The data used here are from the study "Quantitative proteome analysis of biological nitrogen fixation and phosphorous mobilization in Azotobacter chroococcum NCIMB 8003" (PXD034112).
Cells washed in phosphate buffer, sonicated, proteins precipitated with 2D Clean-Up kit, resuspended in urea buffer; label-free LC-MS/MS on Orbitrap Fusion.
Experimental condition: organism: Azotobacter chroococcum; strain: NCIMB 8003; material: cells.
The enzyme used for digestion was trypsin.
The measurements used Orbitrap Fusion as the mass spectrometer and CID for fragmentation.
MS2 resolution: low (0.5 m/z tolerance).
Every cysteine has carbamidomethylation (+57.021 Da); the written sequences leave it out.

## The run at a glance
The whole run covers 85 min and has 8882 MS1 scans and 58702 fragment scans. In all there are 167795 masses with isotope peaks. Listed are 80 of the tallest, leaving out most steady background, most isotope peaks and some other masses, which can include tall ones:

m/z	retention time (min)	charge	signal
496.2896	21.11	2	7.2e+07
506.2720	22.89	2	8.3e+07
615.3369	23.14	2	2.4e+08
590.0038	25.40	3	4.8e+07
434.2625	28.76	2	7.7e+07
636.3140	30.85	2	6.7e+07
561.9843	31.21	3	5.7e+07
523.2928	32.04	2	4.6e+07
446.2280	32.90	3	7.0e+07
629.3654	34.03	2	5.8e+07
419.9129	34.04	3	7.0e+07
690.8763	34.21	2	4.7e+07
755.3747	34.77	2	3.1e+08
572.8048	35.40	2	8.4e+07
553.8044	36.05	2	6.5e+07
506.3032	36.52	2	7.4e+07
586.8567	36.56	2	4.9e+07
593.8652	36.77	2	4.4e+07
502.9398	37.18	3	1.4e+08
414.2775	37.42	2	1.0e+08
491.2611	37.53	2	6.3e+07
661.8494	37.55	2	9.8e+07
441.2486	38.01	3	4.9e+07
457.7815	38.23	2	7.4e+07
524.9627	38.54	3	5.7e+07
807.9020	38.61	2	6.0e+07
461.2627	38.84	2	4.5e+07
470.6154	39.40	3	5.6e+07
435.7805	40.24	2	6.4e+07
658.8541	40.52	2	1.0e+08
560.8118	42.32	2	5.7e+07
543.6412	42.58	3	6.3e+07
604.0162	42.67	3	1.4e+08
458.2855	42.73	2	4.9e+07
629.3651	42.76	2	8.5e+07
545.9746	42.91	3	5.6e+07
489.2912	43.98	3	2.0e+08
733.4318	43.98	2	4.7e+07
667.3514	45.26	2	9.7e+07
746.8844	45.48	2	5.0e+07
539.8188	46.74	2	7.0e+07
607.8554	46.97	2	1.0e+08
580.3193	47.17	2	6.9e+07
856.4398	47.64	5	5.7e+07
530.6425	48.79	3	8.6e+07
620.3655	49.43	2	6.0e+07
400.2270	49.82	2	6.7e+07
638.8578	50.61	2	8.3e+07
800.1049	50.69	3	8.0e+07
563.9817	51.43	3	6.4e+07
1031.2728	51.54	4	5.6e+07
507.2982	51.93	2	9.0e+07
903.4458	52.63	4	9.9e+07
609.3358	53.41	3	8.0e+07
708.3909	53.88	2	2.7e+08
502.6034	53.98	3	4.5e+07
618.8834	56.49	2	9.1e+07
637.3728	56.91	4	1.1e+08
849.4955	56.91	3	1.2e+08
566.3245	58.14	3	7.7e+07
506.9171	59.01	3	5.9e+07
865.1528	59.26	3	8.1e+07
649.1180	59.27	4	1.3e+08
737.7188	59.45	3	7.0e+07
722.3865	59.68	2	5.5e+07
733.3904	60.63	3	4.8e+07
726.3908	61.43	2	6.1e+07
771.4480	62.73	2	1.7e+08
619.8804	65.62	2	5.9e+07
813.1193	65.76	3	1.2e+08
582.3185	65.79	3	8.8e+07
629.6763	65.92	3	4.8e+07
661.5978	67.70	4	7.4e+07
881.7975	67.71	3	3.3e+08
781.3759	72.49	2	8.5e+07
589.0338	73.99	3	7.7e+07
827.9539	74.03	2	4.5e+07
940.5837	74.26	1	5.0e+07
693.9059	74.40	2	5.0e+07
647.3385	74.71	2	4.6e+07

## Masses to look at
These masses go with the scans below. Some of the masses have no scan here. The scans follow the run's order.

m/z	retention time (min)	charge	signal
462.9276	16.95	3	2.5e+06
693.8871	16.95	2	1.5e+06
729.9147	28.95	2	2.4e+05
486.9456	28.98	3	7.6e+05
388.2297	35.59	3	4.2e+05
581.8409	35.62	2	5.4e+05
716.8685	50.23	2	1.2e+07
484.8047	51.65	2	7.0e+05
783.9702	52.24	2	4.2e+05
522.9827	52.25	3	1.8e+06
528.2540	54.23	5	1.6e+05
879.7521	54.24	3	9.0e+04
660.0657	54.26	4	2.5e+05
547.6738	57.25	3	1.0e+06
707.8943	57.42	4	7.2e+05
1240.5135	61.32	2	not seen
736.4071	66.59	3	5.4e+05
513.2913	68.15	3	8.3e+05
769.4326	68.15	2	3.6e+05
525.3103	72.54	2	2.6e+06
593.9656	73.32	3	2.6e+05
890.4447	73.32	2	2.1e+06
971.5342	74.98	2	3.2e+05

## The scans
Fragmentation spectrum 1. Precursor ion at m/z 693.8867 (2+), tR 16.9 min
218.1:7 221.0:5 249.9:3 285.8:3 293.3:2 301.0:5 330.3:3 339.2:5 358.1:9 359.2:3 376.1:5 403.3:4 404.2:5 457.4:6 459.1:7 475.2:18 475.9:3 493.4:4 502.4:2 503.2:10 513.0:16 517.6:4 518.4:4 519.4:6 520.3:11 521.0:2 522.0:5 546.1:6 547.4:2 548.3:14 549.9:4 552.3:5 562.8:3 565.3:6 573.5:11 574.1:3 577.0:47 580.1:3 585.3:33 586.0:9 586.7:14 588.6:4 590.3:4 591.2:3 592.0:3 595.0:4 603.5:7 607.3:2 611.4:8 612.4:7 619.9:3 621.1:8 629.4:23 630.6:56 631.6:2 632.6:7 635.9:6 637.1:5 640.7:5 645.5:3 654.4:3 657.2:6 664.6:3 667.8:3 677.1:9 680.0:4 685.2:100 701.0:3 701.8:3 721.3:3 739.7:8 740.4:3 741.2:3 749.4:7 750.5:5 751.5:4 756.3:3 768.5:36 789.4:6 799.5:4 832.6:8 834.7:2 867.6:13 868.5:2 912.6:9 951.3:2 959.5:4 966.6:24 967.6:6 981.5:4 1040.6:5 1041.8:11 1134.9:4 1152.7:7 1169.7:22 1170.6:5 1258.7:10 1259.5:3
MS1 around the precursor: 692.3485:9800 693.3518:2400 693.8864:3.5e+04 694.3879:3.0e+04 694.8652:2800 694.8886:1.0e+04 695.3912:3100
Interpretation: YAGEVVHRKEAK
How sure: very high, 99%
Assigned peaks:
- 218.1: y2+
- 403.3: b4-H2O+
- 503.2: b5-NH3+
- 520.3: b5+
- 548.3: y9++
- 577.0: y10++
- 585.3: b10++
- 621.1: b11++
- 685.2: prec-H2O++
- 768.5: y6+
- 867.6: y7+
- 868.5: y7+ isotope
- 912.6: b8+
- 966.6: y8+
- 967.6: y8+ isotope
- 1040.6: b9+
- 1169.7: b10+
- 1170.6: b10+ isotope

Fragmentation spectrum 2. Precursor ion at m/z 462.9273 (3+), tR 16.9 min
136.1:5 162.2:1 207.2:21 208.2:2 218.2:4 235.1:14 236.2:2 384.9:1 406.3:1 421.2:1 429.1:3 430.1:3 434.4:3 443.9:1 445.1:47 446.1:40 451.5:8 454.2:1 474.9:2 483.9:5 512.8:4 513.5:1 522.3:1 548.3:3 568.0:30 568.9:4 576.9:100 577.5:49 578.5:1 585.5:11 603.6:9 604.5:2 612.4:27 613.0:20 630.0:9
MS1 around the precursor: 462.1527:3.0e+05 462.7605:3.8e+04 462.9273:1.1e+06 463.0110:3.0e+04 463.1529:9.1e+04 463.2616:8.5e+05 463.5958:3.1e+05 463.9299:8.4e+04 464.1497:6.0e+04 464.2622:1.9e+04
The same neutral mass as scan 1, in a different charge state and at about the same time. The peaks in common include scan 1's b10++, y2+, y9++ and y10++.
Interpretation: YAGEVVHRKEAK
How sure: very high, 99%
Assigned peaks:
- 207.2: a2+
- 218.2: y2+
- 235.1: b2+
- 434.4: y7++
- 483.9: y8++
- 548.3: y9++
- 568.0: y10-H2O++
- 576.9: y10++
- 585.5: b10++
- 603.6: y11-H2O++

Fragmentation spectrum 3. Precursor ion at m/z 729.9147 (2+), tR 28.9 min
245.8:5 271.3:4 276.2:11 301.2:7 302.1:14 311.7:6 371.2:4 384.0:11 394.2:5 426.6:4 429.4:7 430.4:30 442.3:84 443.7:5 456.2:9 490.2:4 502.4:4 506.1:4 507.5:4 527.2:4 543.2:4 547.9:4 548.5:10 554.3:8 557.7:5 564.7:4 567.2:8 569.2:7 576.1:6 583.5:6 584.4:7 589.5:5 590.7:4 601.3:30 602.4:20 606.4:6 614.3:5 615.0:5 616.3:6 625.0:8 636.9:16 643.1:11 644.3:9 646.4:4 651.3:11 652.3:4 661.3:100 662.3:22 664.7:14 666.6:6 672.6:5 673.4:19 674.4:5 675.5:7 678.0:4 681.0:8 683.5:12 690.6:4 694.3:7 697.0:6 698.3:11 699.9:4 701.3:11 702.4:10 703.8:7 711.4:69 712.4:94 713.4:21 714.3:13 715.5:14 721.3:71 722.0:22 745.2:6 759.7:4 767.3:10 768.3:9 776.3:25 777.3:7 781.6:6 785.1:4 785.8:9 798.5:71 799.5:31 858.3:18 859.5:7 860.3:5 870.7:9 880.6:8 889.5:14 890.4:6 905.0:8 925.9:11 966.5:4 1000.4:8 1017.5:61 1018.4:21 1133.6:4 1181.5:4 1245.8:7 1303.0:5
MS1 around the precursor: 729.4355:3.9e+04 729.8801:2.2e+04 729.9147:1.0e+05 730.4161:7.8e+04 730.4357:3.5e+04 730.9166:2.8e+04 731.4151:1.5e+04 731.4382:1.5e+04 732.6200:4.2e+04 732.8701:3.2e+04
Interpretation: GRIDKLDVTSQAR
How sure: very high, 99%
Assigned peaks:
- 442.3: b4+
- 643.1: b12++
- 661.3: y6+
- 662.3: y6+ isotope
- 683.5: b6+
- 721.3: prec-H2O++
- 798.5: b7+
- 799.5: b7+ isotope
- 880.6: b8-NH3+
- 889.5: y8+
- 890.4: y8+ isotope
- 1017.5: y9+
- 1018.4: y9+ isotope
- 1245.8: y11+

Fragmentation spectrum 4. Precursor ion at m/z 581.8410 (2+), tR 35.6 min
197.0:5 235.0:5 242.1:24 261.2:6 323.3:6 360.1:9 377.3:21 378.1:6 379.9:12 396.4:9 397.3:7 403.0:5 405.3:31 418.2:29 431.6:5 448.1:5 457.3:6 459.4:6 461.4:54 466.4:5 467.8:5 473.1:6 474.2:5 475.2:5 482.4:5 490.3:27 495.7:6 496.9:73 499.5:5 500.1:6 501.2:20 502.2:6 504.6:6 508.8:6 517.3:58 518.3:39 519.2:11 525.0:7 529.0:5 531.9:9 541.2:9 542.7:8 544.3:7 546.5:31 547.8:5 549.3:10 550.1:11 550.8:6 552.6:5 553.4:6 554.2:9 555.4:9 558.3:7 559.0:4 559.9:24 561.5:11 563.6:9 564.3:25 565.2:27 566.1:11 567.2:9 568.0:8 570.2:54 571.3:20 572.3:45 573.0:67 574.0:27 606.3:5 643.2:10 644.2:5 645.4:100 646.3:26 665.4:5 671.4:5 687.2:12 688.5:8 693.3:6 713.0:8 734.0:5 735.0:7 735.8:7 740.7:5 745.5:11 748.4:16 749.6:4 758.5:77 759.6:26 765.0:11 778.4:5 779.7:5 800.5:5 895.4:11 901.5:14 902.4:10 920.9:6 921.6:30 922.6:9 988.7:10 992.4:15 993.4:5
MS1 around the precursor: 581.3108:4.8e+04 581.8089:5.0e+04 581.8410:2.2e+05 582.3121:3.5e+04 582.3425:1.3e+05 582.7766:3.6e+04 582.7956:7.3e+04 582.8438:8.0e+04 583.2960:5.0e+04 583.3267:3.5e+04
Interpretation: GLAYIKVNER
How sure: very high, 99%
Assigned peaks:
- 242.1: b3+
- 377.3: a4+
- 379.9: y6++
- 405.3: b4+
- 418.2: y3+
- 461.4: y7++
- 490.3: a5+
- 496.9: y8++
- 517.3: y4+
- 573.0: prec-H2O++
- 645.4: y5+
- 745.5: b7+
- 758.5: y6+
- 759.6: y6+ isotope
- 921.6: y7+
- 922.6: y7+ isotope
- 988.7: b9+
- 992.4: y8+
- 993.4: y8+ isotope

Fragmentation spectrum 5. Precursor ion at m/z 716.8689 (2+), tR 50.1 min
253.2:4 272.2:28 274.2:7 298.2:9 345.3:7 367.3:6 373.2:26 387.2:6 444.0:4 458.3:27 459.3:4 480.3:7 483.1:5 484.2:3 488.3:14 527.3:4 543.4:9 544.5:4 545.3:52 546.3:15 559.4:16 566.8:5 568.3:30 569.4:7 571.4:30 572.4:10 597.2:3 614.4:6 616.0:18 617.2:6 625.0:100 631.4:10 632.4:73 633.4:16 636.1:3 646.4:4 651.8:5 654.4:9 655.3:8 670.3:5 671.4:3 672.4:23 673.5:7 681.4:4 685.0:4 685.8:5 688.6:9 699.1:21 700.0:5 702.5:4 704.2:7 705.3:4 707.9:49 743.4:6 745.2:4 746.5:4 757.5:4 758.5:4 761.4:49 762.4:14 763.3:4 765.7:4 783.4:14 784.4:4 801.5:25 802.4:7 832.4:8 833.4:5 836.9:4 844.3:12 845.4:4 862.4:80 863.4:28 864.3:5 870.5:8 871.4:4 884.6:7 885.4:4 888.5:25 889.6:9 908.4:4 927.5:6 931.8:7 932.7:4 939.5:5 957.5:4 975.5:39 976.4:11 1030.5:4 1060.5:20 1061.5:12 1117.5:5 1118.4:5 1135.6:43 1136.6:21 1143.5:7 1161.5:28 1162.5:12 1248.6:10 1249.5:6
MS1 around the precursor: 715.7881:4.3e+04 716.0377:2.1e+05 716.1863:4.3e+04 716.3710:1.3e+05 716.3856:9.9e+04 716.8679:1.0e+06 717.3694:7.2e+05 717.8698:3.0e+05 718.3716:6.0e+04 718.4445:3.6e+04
Interpretation: AIICLTESGDTPR
How sure: very high, 99%
Assigned peaks:
- 272.2: y2+
- 298.2: b3+
- 373.2: y3+
- 458.3: b4+
- 459.3: b4+ isotope
- 488.3: y4+
- 527.3: y5-H2O+
- 543.4: a5+
- 545.3: y5+
- 546.3: y5+ isotope
- 559.4: y10-H2O++
- 568.3: y10++
- 571.4: b5+
- 572.4: b5+ isotope
- 614.4: y6-H2O+
- 616.0: y11-H2O++
- 625.0: y11++
- 632.4: y6+
- 633.4: y6+ isotope
- 654.4: b6-H2O+
- 672.4: b6+
- 673.5: b6+ isotope
- 707.9: prec-H2O++
- 743.4: y7-H2O+
- 761.4: y7+
- 762.4: y7+ isotope
- 783.4: b7-H2O+
- 784.4: b7-H2O+ isotope
- 801.5: b7+
- 802.4: b7+ isotope
- 844.3: y8-H2O+
- 862.4: y8+
- 863.4: y8+ isotope
- 870.5: b8-H2O+
- 871.4: b8-H2O+ isotope
- 888.5: b8+
- 889.6: b8+ isotope
- 927.5: b9-H2O+
- 957.5: y9-H2O+
- 975.5: y9+
- 976.4: y9+ isotope
- 1060.5: b10+
- 1061.5: b10+ isotope
- 1117.5: y10-H2O+
- 1135.6: y10+
- 1136.6: y10+ isotope
- 1161.5: b11+
- 1162.5: b11+ isotope
- 1248.6: y11+
- 1249.5: y11+ isotope

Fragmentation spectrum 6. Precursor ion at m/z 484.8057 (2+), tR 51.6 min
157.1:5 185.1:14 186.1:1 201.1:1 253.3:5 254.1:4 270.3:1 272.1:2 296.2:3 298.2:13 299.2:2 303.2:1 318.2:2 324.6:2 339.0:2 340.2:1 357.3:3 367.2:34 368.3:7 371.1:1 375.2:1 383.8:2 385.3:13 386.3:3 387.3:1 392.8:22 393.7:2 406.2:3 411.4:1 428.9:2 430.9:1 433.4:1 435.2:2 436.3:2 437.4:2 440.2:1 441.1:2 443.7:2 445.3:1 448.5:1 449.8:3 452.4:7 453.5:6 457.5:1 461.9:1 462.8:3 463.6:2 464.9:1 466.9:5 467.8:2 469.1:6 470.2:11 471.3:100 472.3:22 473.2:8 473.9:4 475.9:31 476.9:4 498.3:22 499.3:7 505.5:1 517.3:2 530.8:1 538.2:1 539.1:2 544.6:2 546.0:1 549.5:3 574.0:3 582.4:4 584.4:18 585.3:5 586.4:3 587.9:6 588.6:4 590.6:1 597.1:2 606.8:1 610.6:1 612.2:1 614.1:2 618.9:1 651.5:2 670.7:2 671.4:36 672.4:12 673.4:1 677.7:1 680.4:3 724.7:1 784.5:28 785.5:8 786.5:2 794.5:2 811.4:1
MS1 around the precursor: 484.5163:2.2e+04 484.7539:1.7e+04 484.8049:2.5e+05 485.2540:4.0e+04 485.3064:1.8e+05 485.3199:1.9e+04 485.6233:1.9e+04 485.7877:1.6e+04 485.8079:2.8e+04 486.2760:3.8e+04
Interpretation: ALLSLPAGAR
How sure: high, 95%
Assigned peaks:
- 185.1: b2+
- 298.2: b3+
- 367.2: b4-H2O+
- 385.3: b4+
- 386.3: b4+ isotope
- 392.8: y8++
- 471.3: y5+
- 472.3: y5+ isotope
- 475.9: prec-H2O++
- 498.3: b5+
- 499.3: b5+ isotope
- 584.4: y6+
- 585.3: y6+ isotope
- 671.4: y7+
- 672.4: y7+ isotope
- 784.5: y8+
- 785.5: y8+ isotope

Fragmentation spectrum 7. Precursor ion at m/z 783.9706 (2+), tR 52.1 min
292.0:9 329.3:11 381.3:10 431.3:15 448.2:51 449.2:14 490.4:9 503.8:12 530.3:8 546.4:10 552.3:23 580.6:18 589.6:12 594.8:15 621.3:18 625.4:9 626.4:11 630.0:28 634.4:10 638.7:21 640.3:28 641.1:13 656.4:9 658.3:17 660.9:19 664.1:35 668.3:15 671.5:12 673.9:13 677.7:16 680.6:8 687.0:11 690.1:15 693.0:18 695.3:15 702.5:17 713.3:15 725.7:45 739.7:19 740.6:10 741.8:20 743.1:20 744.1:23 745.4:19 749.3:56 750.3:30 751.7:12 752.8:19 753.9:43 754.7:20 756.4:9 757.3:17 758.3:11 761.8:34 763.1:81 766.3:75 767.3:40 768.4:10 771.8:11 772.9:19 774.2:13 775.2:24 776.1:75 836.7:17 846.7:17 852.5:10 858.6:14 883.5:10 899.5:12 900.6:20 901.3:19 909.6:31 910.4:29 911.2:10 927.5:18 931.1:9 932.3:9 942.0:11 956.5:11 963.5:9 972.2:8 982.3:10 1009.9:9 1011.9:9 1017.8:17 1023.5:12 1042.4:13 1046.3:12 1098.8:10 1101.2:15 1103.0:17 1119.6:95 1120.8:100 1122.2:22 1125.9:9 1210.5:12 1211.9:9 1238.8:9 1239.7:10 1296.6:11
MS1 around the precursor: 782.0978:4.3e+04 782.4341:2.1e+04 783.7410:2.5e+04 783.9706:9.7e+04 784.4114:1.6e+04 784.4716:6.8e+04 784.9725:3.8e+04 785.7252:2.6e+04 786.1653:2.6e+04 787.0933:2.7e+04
Interpretation: YQRPLGLVPTIGPR
How sure: very high, 99%
Assigned peaks:
- 292.0: b2+
- 329.3: y3+
- 431.3: b3-NH3+
- 448.2: b3+
- 449.2: b3+ isotope
- 640.3: y6+ or b5-H2O+
- 658.3: b5+
- 702.5: y13++
- 852.5: y8+
- 909.6: y9+
- 927.5: b8+
- 1119.6: y11+
- 1238.8: b11+

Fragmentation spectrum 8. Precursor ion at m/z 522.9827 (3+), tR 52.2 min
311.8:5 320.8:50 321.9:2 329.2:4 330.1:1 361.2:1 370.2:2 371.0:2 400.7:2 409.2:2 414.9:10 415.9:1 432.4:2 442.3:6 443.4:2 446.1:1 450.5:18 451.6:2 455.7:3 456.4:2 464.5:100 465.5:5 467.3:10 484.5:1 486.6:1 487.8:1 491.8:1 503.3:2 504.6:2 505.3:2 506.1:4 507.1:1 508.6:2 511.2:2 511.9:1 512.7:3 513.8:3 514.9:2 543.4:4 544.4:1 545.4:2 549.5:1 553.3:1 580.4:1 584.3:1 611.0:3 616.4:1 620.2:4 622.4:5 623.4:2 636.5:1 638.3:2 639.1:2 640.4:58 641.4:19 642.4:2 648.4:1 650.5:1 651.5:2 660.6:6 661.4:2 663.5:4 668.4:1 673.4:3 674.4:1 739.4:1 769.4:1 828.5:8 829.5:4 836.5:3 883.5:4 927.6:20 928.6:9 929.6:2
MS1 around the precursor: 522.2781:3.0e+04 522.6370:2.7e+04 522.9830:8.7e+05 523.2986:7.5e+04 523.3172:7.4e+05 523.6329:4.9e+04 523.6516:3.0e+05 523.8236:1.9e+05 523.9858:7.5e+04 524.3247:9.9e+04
Interpretation: YQRPLGLVPTIGPR
How sure: very high, 99%
Assigned peaks:
- 320.8: y6++
- 329.2: y3+
- 370.2: y7++
- 414.9: b7++
- 442.3: y4+
- 443.4: y4+ isotope
- 464.5: b8++
- 512.7: b9++
- 543.4: y5+
- 544.4: y5+ isotope
- 622.4: y6-H2O+
- 623.4: y6-H2O+ isotope
- 640.4: y6+
- 828.5: b7+
- 829.5: b7+ isotope
- 927.6: b8+
- 928.6: b8+ isotope

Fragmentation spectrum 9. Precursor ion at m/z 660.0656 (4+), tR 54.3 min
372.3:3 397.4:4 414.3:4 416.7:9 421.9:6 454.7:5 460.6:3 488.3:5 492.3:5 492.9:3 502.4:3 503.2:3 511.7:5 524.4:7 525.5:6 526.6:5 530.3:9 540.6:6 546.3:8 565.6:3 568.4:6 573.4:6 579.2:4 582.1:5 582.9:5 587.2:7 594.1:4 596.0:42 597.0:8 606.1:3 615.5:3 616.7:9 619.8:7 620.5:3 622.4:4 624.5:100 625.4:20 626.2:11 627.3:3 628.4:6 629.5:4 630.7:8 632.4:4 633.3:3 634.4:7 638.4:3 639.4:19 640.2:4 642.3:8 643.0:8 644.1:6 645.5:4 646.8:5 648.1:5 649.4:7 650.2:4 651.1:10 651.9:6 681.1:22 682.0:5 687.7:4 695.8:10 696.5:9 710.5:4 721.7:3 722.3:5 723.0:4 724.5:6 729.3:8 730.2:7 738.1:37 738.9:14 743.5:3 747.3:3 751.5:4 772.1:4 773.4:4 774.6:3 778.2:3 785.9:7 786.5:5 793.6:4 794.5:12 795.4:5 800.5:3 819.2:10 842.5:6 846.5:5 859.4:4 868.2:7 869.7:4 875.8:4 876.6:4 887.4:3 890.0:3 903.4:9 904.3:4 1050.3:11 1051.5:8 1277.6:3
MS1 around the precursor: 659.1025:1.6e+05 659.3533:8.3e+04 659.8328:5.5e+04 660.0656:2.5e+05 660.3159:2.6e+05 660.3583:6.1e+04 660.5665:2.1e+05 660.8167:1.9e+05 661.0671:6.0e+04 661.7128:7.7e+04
Interpretation: GGEHEDFMFLNLGPNHPSAHGAFR
How sure: very high, 99%
Assigned peaks:
- 416.7: y12+++
- 530.3: y15+++
- 596.0: y11++
- 624.5: y12++
- 639.4: b11++
- 681.1: y13++
- 695.8: b12++
- 738.1: y14++
- 794.5: y15++
- 842.5: y8+
- 903.4: b8+
- 904.3: b8+ isotope
- 1050.3: b9+
- 1051.5: b9+ isotope
- 1277.6: b11+

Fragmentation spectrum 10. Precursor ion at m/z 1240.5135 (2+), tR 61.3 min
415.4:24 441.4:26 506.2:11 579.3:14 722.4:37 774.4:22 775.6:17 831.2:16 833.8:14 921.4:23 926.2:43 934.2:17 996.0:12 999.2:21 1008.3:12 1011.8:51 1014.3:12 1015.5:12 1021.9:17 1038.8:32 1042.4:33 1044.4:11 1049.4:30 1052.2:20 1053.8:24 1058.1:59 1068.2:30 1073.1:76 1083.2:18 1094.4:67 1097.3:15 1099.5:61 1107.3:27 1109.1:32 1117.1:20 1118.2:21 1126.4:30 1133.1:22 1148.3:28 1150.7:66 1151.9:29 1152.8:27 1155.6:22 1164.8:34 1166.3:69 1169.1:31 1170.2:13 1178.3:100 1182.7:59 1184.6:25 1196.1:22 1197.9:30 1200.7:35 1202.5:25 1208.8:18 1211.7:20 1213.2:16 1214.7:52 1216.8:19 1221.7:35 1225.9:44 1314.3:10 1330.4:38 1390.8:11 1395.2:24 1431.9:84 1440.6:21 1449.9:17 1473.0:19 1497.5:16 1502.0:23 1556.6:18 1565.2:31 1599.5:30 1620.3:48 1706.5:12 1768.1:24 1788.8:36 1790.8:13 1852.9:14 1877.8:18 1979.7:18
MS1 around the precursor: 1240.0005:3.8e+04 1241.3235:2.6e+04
Interpretation: no peptide assigned

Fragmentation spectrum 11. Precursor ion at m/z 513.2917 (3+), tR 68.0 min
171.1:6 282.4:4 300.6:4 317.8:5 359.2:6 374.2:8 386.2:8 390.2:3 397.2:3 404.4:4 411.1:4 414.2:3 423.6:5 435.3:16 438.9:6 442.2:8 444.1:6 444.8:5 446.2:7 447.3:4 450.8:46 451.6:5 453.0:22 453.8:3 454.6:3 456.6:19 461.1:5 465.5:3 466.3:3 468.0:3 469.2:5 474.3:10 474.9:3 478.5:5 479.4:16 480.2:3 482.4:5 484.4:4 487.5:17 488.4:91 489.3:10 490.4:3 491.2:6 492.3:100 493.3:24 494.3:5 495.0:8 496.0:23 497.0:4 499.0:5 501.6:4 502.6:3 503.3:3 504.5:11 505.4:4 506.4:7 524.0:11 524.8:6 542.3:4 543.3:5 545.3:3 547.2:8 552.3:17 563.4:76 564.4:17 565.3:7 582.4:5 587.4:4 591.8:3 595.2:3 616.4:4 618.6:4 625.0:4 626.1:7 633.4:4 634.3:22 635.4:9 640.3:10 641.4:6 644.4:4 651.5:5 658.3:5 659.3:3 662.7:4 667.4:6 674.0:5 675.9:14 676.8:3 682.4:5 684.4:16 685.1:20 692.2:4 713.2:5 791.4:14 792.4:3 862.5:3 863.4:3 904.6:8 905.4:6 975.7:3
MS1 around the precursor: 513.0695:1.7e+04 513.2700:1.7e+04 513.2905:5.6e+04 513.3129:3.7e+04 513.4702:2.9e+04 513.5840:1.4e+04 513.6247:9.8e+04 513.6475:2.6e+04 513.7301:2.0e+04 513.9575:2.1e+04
Interpretation: LGDKTFELAAGFLR
How sure: very high, 99%
Assigned peaks:
- 171.1: b2+
- 374.2: y7++
- 386.2: a4+
- 397.2: b4-NH3+
- 414.2: b4+
- 435.3: y3+
- 450.8: y12-H2O+++
- 453.0: b8++
- 456.6: y12+++
- 474.3: y4-H2O+
- 479.4: b9-H2O++
- 488.4: b9++
- 492.3: y4+
- 493.3: y4+ isotope
- 524.0: b10++
- 552.3: b11++
- 563.4: y5+
- 564.4: y5+ isotope
- 634.3: y6+ or a6+
- 644.4: b6-H2O+
- 684.4: y12++
- 791.4: b7+
- 792.4: b7+ isotope
- 904.6: b8+

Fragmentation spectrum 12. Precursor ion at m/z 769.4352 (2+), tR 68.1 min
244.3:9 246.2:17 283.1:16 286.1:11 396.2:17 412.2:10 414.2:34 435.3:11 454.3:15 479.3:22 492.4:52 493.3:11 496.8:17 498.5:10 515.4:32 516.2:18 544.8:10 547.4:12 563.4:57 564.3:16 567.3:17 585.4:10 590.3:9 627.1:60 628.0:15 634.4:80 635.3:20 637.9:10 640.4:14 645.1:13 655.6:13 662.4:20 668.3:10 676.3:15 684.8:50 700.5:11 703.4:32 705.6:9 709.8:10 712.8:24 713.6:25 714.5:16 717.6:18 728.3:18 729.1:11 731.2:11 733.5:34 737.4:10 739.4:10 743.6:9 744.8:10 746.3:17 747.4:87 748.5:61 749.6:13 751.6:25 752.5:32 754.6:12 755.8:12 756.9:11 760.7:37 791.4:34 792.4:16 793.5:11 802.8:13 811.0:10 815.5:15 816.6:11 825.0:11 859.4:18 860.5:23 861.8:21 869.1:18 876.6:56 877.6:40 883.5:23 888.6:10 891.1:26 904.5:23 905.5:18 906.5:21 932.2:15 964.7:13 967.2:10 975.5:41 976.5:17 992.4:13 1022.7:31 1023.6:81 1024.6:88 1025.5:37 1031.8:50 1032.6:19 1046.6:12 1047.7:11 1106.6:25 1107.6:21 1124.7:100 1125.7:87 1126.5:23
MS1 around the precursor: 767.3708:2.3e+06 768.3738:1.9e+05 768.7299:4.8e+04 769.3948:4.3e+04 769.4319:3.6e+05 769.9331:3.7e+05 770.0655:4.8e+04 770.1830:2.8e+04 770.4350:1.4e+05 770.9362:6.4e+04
The same neutral mass as scan 11, at another charge and at about the same time. Shared peaks include scan 11's b4+, b7+, b8+, y3+, y4+ and y5+.
Interpretation: LGDKTFELAAGFLR
How sure: very high, 99%
Assigned peaks:
- 286.1: b3+
- 414.2: b4+
- 435.3: y3+
- 492.4: y4+
- 493.3: y4+ isotope
- 498.5: b5-NH3+
- 515.4: b5+
- 563.4: y5+
- 564.3: y5+ isotope
- 627.1: y11++
- 634.4: y6+
- 635.3: y6+ isotope
- 662.4: b6+
- 747.4: y7+
- 760.7: prec-H2O++
- 791.4: b7+
- 792.4: b7+ isotope
- 876.6: y8+
- 877.6: y8+ isotope
- 904.5: b8+
- 975.5: b9+
- 976.5: b9+ isotope
- 1023.6: y9+
- 1046.6: b10+
- 1124.7: y10+
- 1125.7: y10+ isotope

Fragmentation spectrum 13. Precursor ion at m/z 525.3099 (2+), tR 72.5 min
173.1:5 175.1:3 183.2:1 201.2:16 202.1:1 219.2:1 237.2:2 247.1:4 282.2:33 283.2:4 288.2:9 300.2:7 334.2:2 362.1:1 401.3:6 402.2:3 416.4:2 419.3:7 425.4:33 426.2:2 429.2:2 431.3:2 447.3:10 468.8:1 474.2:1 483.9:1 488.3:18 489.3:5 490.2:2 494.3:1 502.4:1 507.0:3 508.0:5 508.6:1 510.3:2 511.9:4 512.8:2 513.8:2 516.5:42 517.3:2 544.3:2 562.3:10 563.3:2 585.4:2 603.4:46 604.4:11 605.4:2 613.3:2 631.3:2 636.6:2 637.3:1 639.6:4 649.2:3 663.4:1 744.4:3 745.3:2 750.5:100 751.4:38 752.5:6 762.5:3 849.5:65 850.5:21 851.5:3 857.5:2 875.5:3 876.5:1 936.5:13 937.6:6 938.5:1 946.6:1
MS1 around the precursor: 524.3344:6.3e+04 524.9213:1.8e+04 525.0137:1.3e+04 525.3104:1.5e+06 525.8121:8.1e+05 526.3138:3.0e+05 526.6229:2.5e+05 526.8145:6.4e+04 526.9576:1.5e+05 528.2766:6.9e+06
Interpretation: LSVFDSILR
How sure: very high, 99%
Assigned peaks:
- 173.1: a2+
- 175.1: y1+
- 201.2: b2+
- 282.2: b3-H2O+
- 288.2: y2+
- 300.2: b3+
- 401.3: y3+
- 419.3: a4+
- 425.4: y7++
- 447.3: b4+
- 488.3: y4+
- 489.3: y4+ isotope
- 516.5: prec-H2O++
- 562.3: b5+
- 563.3: b5+ isotope
- 585.4: y5-H2O+
- 603.4: y5+
- 604.4: y5+ isotope
- 744.4: b7-H2O+
- 745.3: b7-H2O+ isotope
- 750.5: y6+
- 751.4: y6+ isotope
- 762.5: b7+
- 849.5: y7+
- 850.5: y7+ isotope
- 857.5: b8-H2O+
- 875.5: b8+
- 876.5: b8+ isotope
- 936.5: y8+
- 937.6: y8+ isotope

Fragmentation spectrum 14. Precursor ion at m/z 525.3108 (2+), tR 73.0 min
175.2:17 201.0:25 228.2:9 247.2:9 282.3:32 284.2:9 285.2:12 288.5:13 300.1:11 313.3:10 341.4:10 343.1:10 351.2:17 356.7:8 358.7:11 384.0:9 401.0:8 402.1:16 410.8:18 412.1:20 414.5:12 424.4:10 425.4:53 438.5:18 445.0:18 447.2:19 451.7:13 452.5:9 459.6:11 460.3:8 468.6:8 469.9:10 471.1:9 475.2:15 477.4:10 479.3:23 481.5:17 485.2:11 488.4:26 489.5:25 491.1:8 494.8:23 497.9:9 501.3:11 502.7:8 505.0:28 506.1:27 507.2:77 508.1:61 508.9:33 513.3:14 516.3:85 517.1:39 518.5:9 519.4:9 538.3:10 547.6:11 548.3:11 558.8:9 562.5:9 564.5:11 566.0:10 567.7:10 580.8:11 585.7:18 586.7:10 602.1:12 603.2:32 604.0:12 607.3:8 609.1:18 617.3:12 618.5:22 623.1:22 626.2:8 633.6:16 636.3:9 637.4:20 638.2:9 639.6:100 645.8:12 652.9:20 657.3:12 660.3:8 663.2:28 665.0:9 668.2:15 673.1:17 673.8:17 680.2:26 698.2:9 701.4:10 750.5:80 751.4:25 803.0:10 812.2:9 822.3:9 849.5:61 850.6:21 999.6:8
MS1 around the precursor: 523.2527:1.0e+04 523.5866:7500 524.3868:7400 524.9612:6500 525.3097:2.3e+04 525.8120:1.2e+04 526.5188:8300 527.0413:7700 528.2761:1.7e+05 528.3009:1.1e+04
The same precursor as scan 13. Shared peaks include that scan's b3+, b4+, y1+, y4+, y5+, y6+, y7+ and y7++.
Interpretation: LSVFDSILR
How sure: very high, 99%
Assigned peaks:
- 175.2: y1+
- 201.0: b2+
- 282.3: b3-H2O+
- 300.1: b3+
- 425.4: y7++
- 447.2: b4+
- 488.4: y4+
- 516.3: prec-H2O++
- 603.2: y5+
- 604.0: y5+ isotope
- 750.5: y6+
- 751.4: y6+ isotope
- 849.5: y7+
- 850.6: y7+ isotope

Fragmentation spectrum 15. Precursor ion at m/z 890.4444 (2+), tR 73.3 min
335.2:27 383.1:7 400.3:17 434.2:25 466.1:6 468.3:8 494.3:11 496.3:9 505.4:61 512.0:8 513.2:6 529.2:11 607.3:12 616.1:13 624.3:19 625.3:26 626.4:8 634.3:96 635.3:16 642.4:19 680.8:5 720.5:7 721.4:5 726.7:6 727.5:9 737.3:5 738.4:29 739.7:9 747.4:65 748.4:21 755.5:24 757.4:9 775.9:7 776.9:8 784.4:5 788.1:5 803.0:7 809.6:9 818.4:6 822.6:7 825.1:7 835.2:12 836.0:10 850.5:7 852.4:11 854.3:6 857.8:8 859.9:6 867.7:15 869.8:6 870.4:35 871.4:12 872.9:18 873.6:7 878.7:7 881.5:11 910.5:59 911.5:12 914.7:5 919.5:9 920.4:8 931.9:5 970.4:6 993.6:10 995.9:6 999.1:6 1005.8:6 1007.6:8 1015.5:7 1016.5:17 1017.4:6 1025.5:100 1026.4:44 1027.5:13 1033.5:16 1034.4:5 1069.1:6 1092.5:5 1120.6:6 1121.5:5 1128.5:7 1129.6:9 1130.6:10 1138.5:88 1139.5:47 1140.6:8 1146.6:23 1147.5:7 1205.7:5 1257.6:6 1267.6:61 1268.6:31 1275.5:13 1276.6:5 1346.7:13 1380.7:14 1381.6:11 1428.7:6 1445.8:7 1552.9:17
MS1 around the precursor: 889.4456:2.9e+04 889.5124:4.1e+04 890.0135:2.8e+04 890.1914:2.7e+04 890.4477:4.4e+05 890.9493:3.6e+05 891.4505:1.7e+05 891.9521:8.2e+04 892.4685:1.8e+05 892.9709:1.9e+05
Interpretation: LNGDLELDYIEAVCR
How sure: very high, 99%
Assigned peaks:
- 335.2: y2+
- 383.1: b4-NH3+
- 400.3: b4+
- 434.2: y3+
- 496.3: b5-NH3+
- 505.4: y4+
- 624.3: b6-H2O+
- 625.3: b6-NH3+
- 626.4: b6-NH3+ isotope
- 634.3: y5+
- 635.3: y5+ isotope
- 642.4: b6+
- 737.3: b7-H2O+
- 738.4: b7-NH3+
- 747.4: y6+
- 748.4: y6+ isotope
- 755.5: b7+
- 776.9: y13++
- 852.4: b8-H2O+
- 870.4: b8+
- 871.4: b8+ isotope
- 881.5: prec-H2O++
- 910.5: y7+
- 911.5: y7+ isotope
- 1007.6: y8-H2O+
- 1015.5: b9-H2O+
- 1016.5: b9-NH3+
- 1017.4: b9-NH3+ isotope
- 1025.5: y8+
- 1026.4: y8+ isotope
- 1033.5: b9+
- 1034.4: b9+ isotope
- 1120.6: y9-H2O+
- 1128.5: b10-H2O+
- 1129.6: b10-NH3+
- 1138.5: y9+
- 1139.5: y9+ isotope
- 1146.6: b10+
- 1147.5: b10+ isotope
- 1257.6: b11-H2O+
- 1267.6: y10+
- 1268.6: y10+ isotope
- 1275.5: b11+
- 1276.6: b11+ isotope
- 1346.7: b12+
- 1380.7: y11+
- 1381.6: y11+ isotope
- 1428.7: b13-NH3+
- 1445.8: b13+
- 1552.9: y13+

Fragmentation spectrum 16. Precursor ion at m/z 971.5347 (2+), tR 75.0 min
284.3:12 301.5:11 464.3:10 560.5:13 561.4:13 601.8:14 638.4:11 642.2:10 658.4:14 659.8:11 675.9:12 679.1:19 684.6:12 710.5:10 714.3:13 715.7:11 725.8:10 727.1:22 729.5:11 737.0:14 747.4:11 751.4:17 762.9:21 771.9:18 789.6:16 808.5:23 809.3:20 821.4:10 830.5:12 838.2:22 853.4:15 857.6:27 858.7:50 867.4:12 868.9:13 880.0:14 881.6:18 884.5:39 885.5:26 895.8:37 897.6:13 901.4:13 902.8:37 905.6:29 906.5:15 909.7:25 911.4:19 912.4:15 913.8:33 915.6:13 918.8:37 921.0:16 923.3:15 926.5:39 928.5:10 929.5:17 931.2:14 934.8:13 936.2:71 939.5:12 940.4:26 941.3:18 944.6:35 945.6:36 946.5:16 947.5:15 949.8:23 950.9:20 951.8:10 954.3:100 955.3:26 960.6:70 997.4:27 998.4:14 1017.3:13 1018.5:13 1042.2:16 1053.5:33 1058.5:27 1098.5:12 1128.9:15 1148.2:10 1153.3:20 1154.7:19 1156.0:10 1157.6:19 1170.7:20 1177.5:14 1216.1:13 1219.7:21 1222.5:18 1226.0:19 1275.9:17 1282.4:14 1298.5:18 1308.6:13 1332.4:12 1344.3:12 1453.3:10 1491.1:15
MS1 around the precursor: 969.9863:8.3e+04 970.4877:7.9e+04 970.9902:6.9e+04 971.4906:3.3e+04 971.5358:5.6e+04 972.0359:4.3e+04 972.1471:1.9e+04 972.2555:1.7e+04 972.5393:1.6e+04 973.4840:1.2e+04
Interpretation: LLLNSTM[Oxidation]GVLGFFDVATK
How sure: low, 40%
Assigned peaks:
- 858.7: y16++
- 867.4: y8-NH3+
- 884.5: y8+
- 885.5: y8+ isotope
- 928.5: b9-NH3+
- 945.6: b9+
- 946.5: b9+ isotope
- 997.4: y9+
- 998.4: y9+ isotope
- 1058.5: b10+
- 1098.5: b11-NH3+

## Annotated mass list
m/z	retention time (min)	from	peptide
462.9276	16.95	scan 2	YAGEVVHRKEAK
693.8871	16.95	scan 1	YAGEVVHRKEAK
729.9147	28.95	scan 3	GRIDKLDVTSQAR
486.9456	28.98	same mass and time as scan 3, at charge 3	GRIDKLDVTSQAR
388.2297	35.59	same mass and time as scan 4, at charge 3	GLAYIKVNER
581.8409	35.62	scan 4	GLAYIKVNER
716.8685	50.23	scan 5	AIICLTESGDTPR
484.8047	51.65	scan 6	ALLSLPAGAR
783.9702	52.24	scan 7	YQRPLGLVPTIGPR
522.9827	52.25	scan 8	YQRPLGLVPTIGPR
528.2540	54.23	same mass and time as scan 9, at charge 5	GGEHEDFMFLNLGPNHPSAHGAFR
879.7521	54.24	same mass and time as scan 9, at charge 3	GGEHEDFMFLNLGPNHPSAHGAFR
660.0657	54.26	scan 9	GGEHEDFMFLNLGPNHPSAHGAFR
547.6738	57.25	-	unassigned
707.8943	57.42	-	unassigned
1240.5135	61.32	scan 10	unassigned
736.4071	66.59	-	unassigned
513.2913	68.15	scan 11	LGDKTFELAAGFLR
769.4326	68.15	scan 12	LGDKTFELAAGFLR
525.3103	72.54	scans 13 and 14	LSVFDSILR
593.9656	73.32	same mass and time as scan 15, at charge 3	LNGDLELDYIEAVCR
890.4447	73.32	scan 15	LNGDLELDYIEAVCR
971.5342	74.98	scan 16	LLLNSTM[Oxidation]GVLGFFDVATK (only a guess)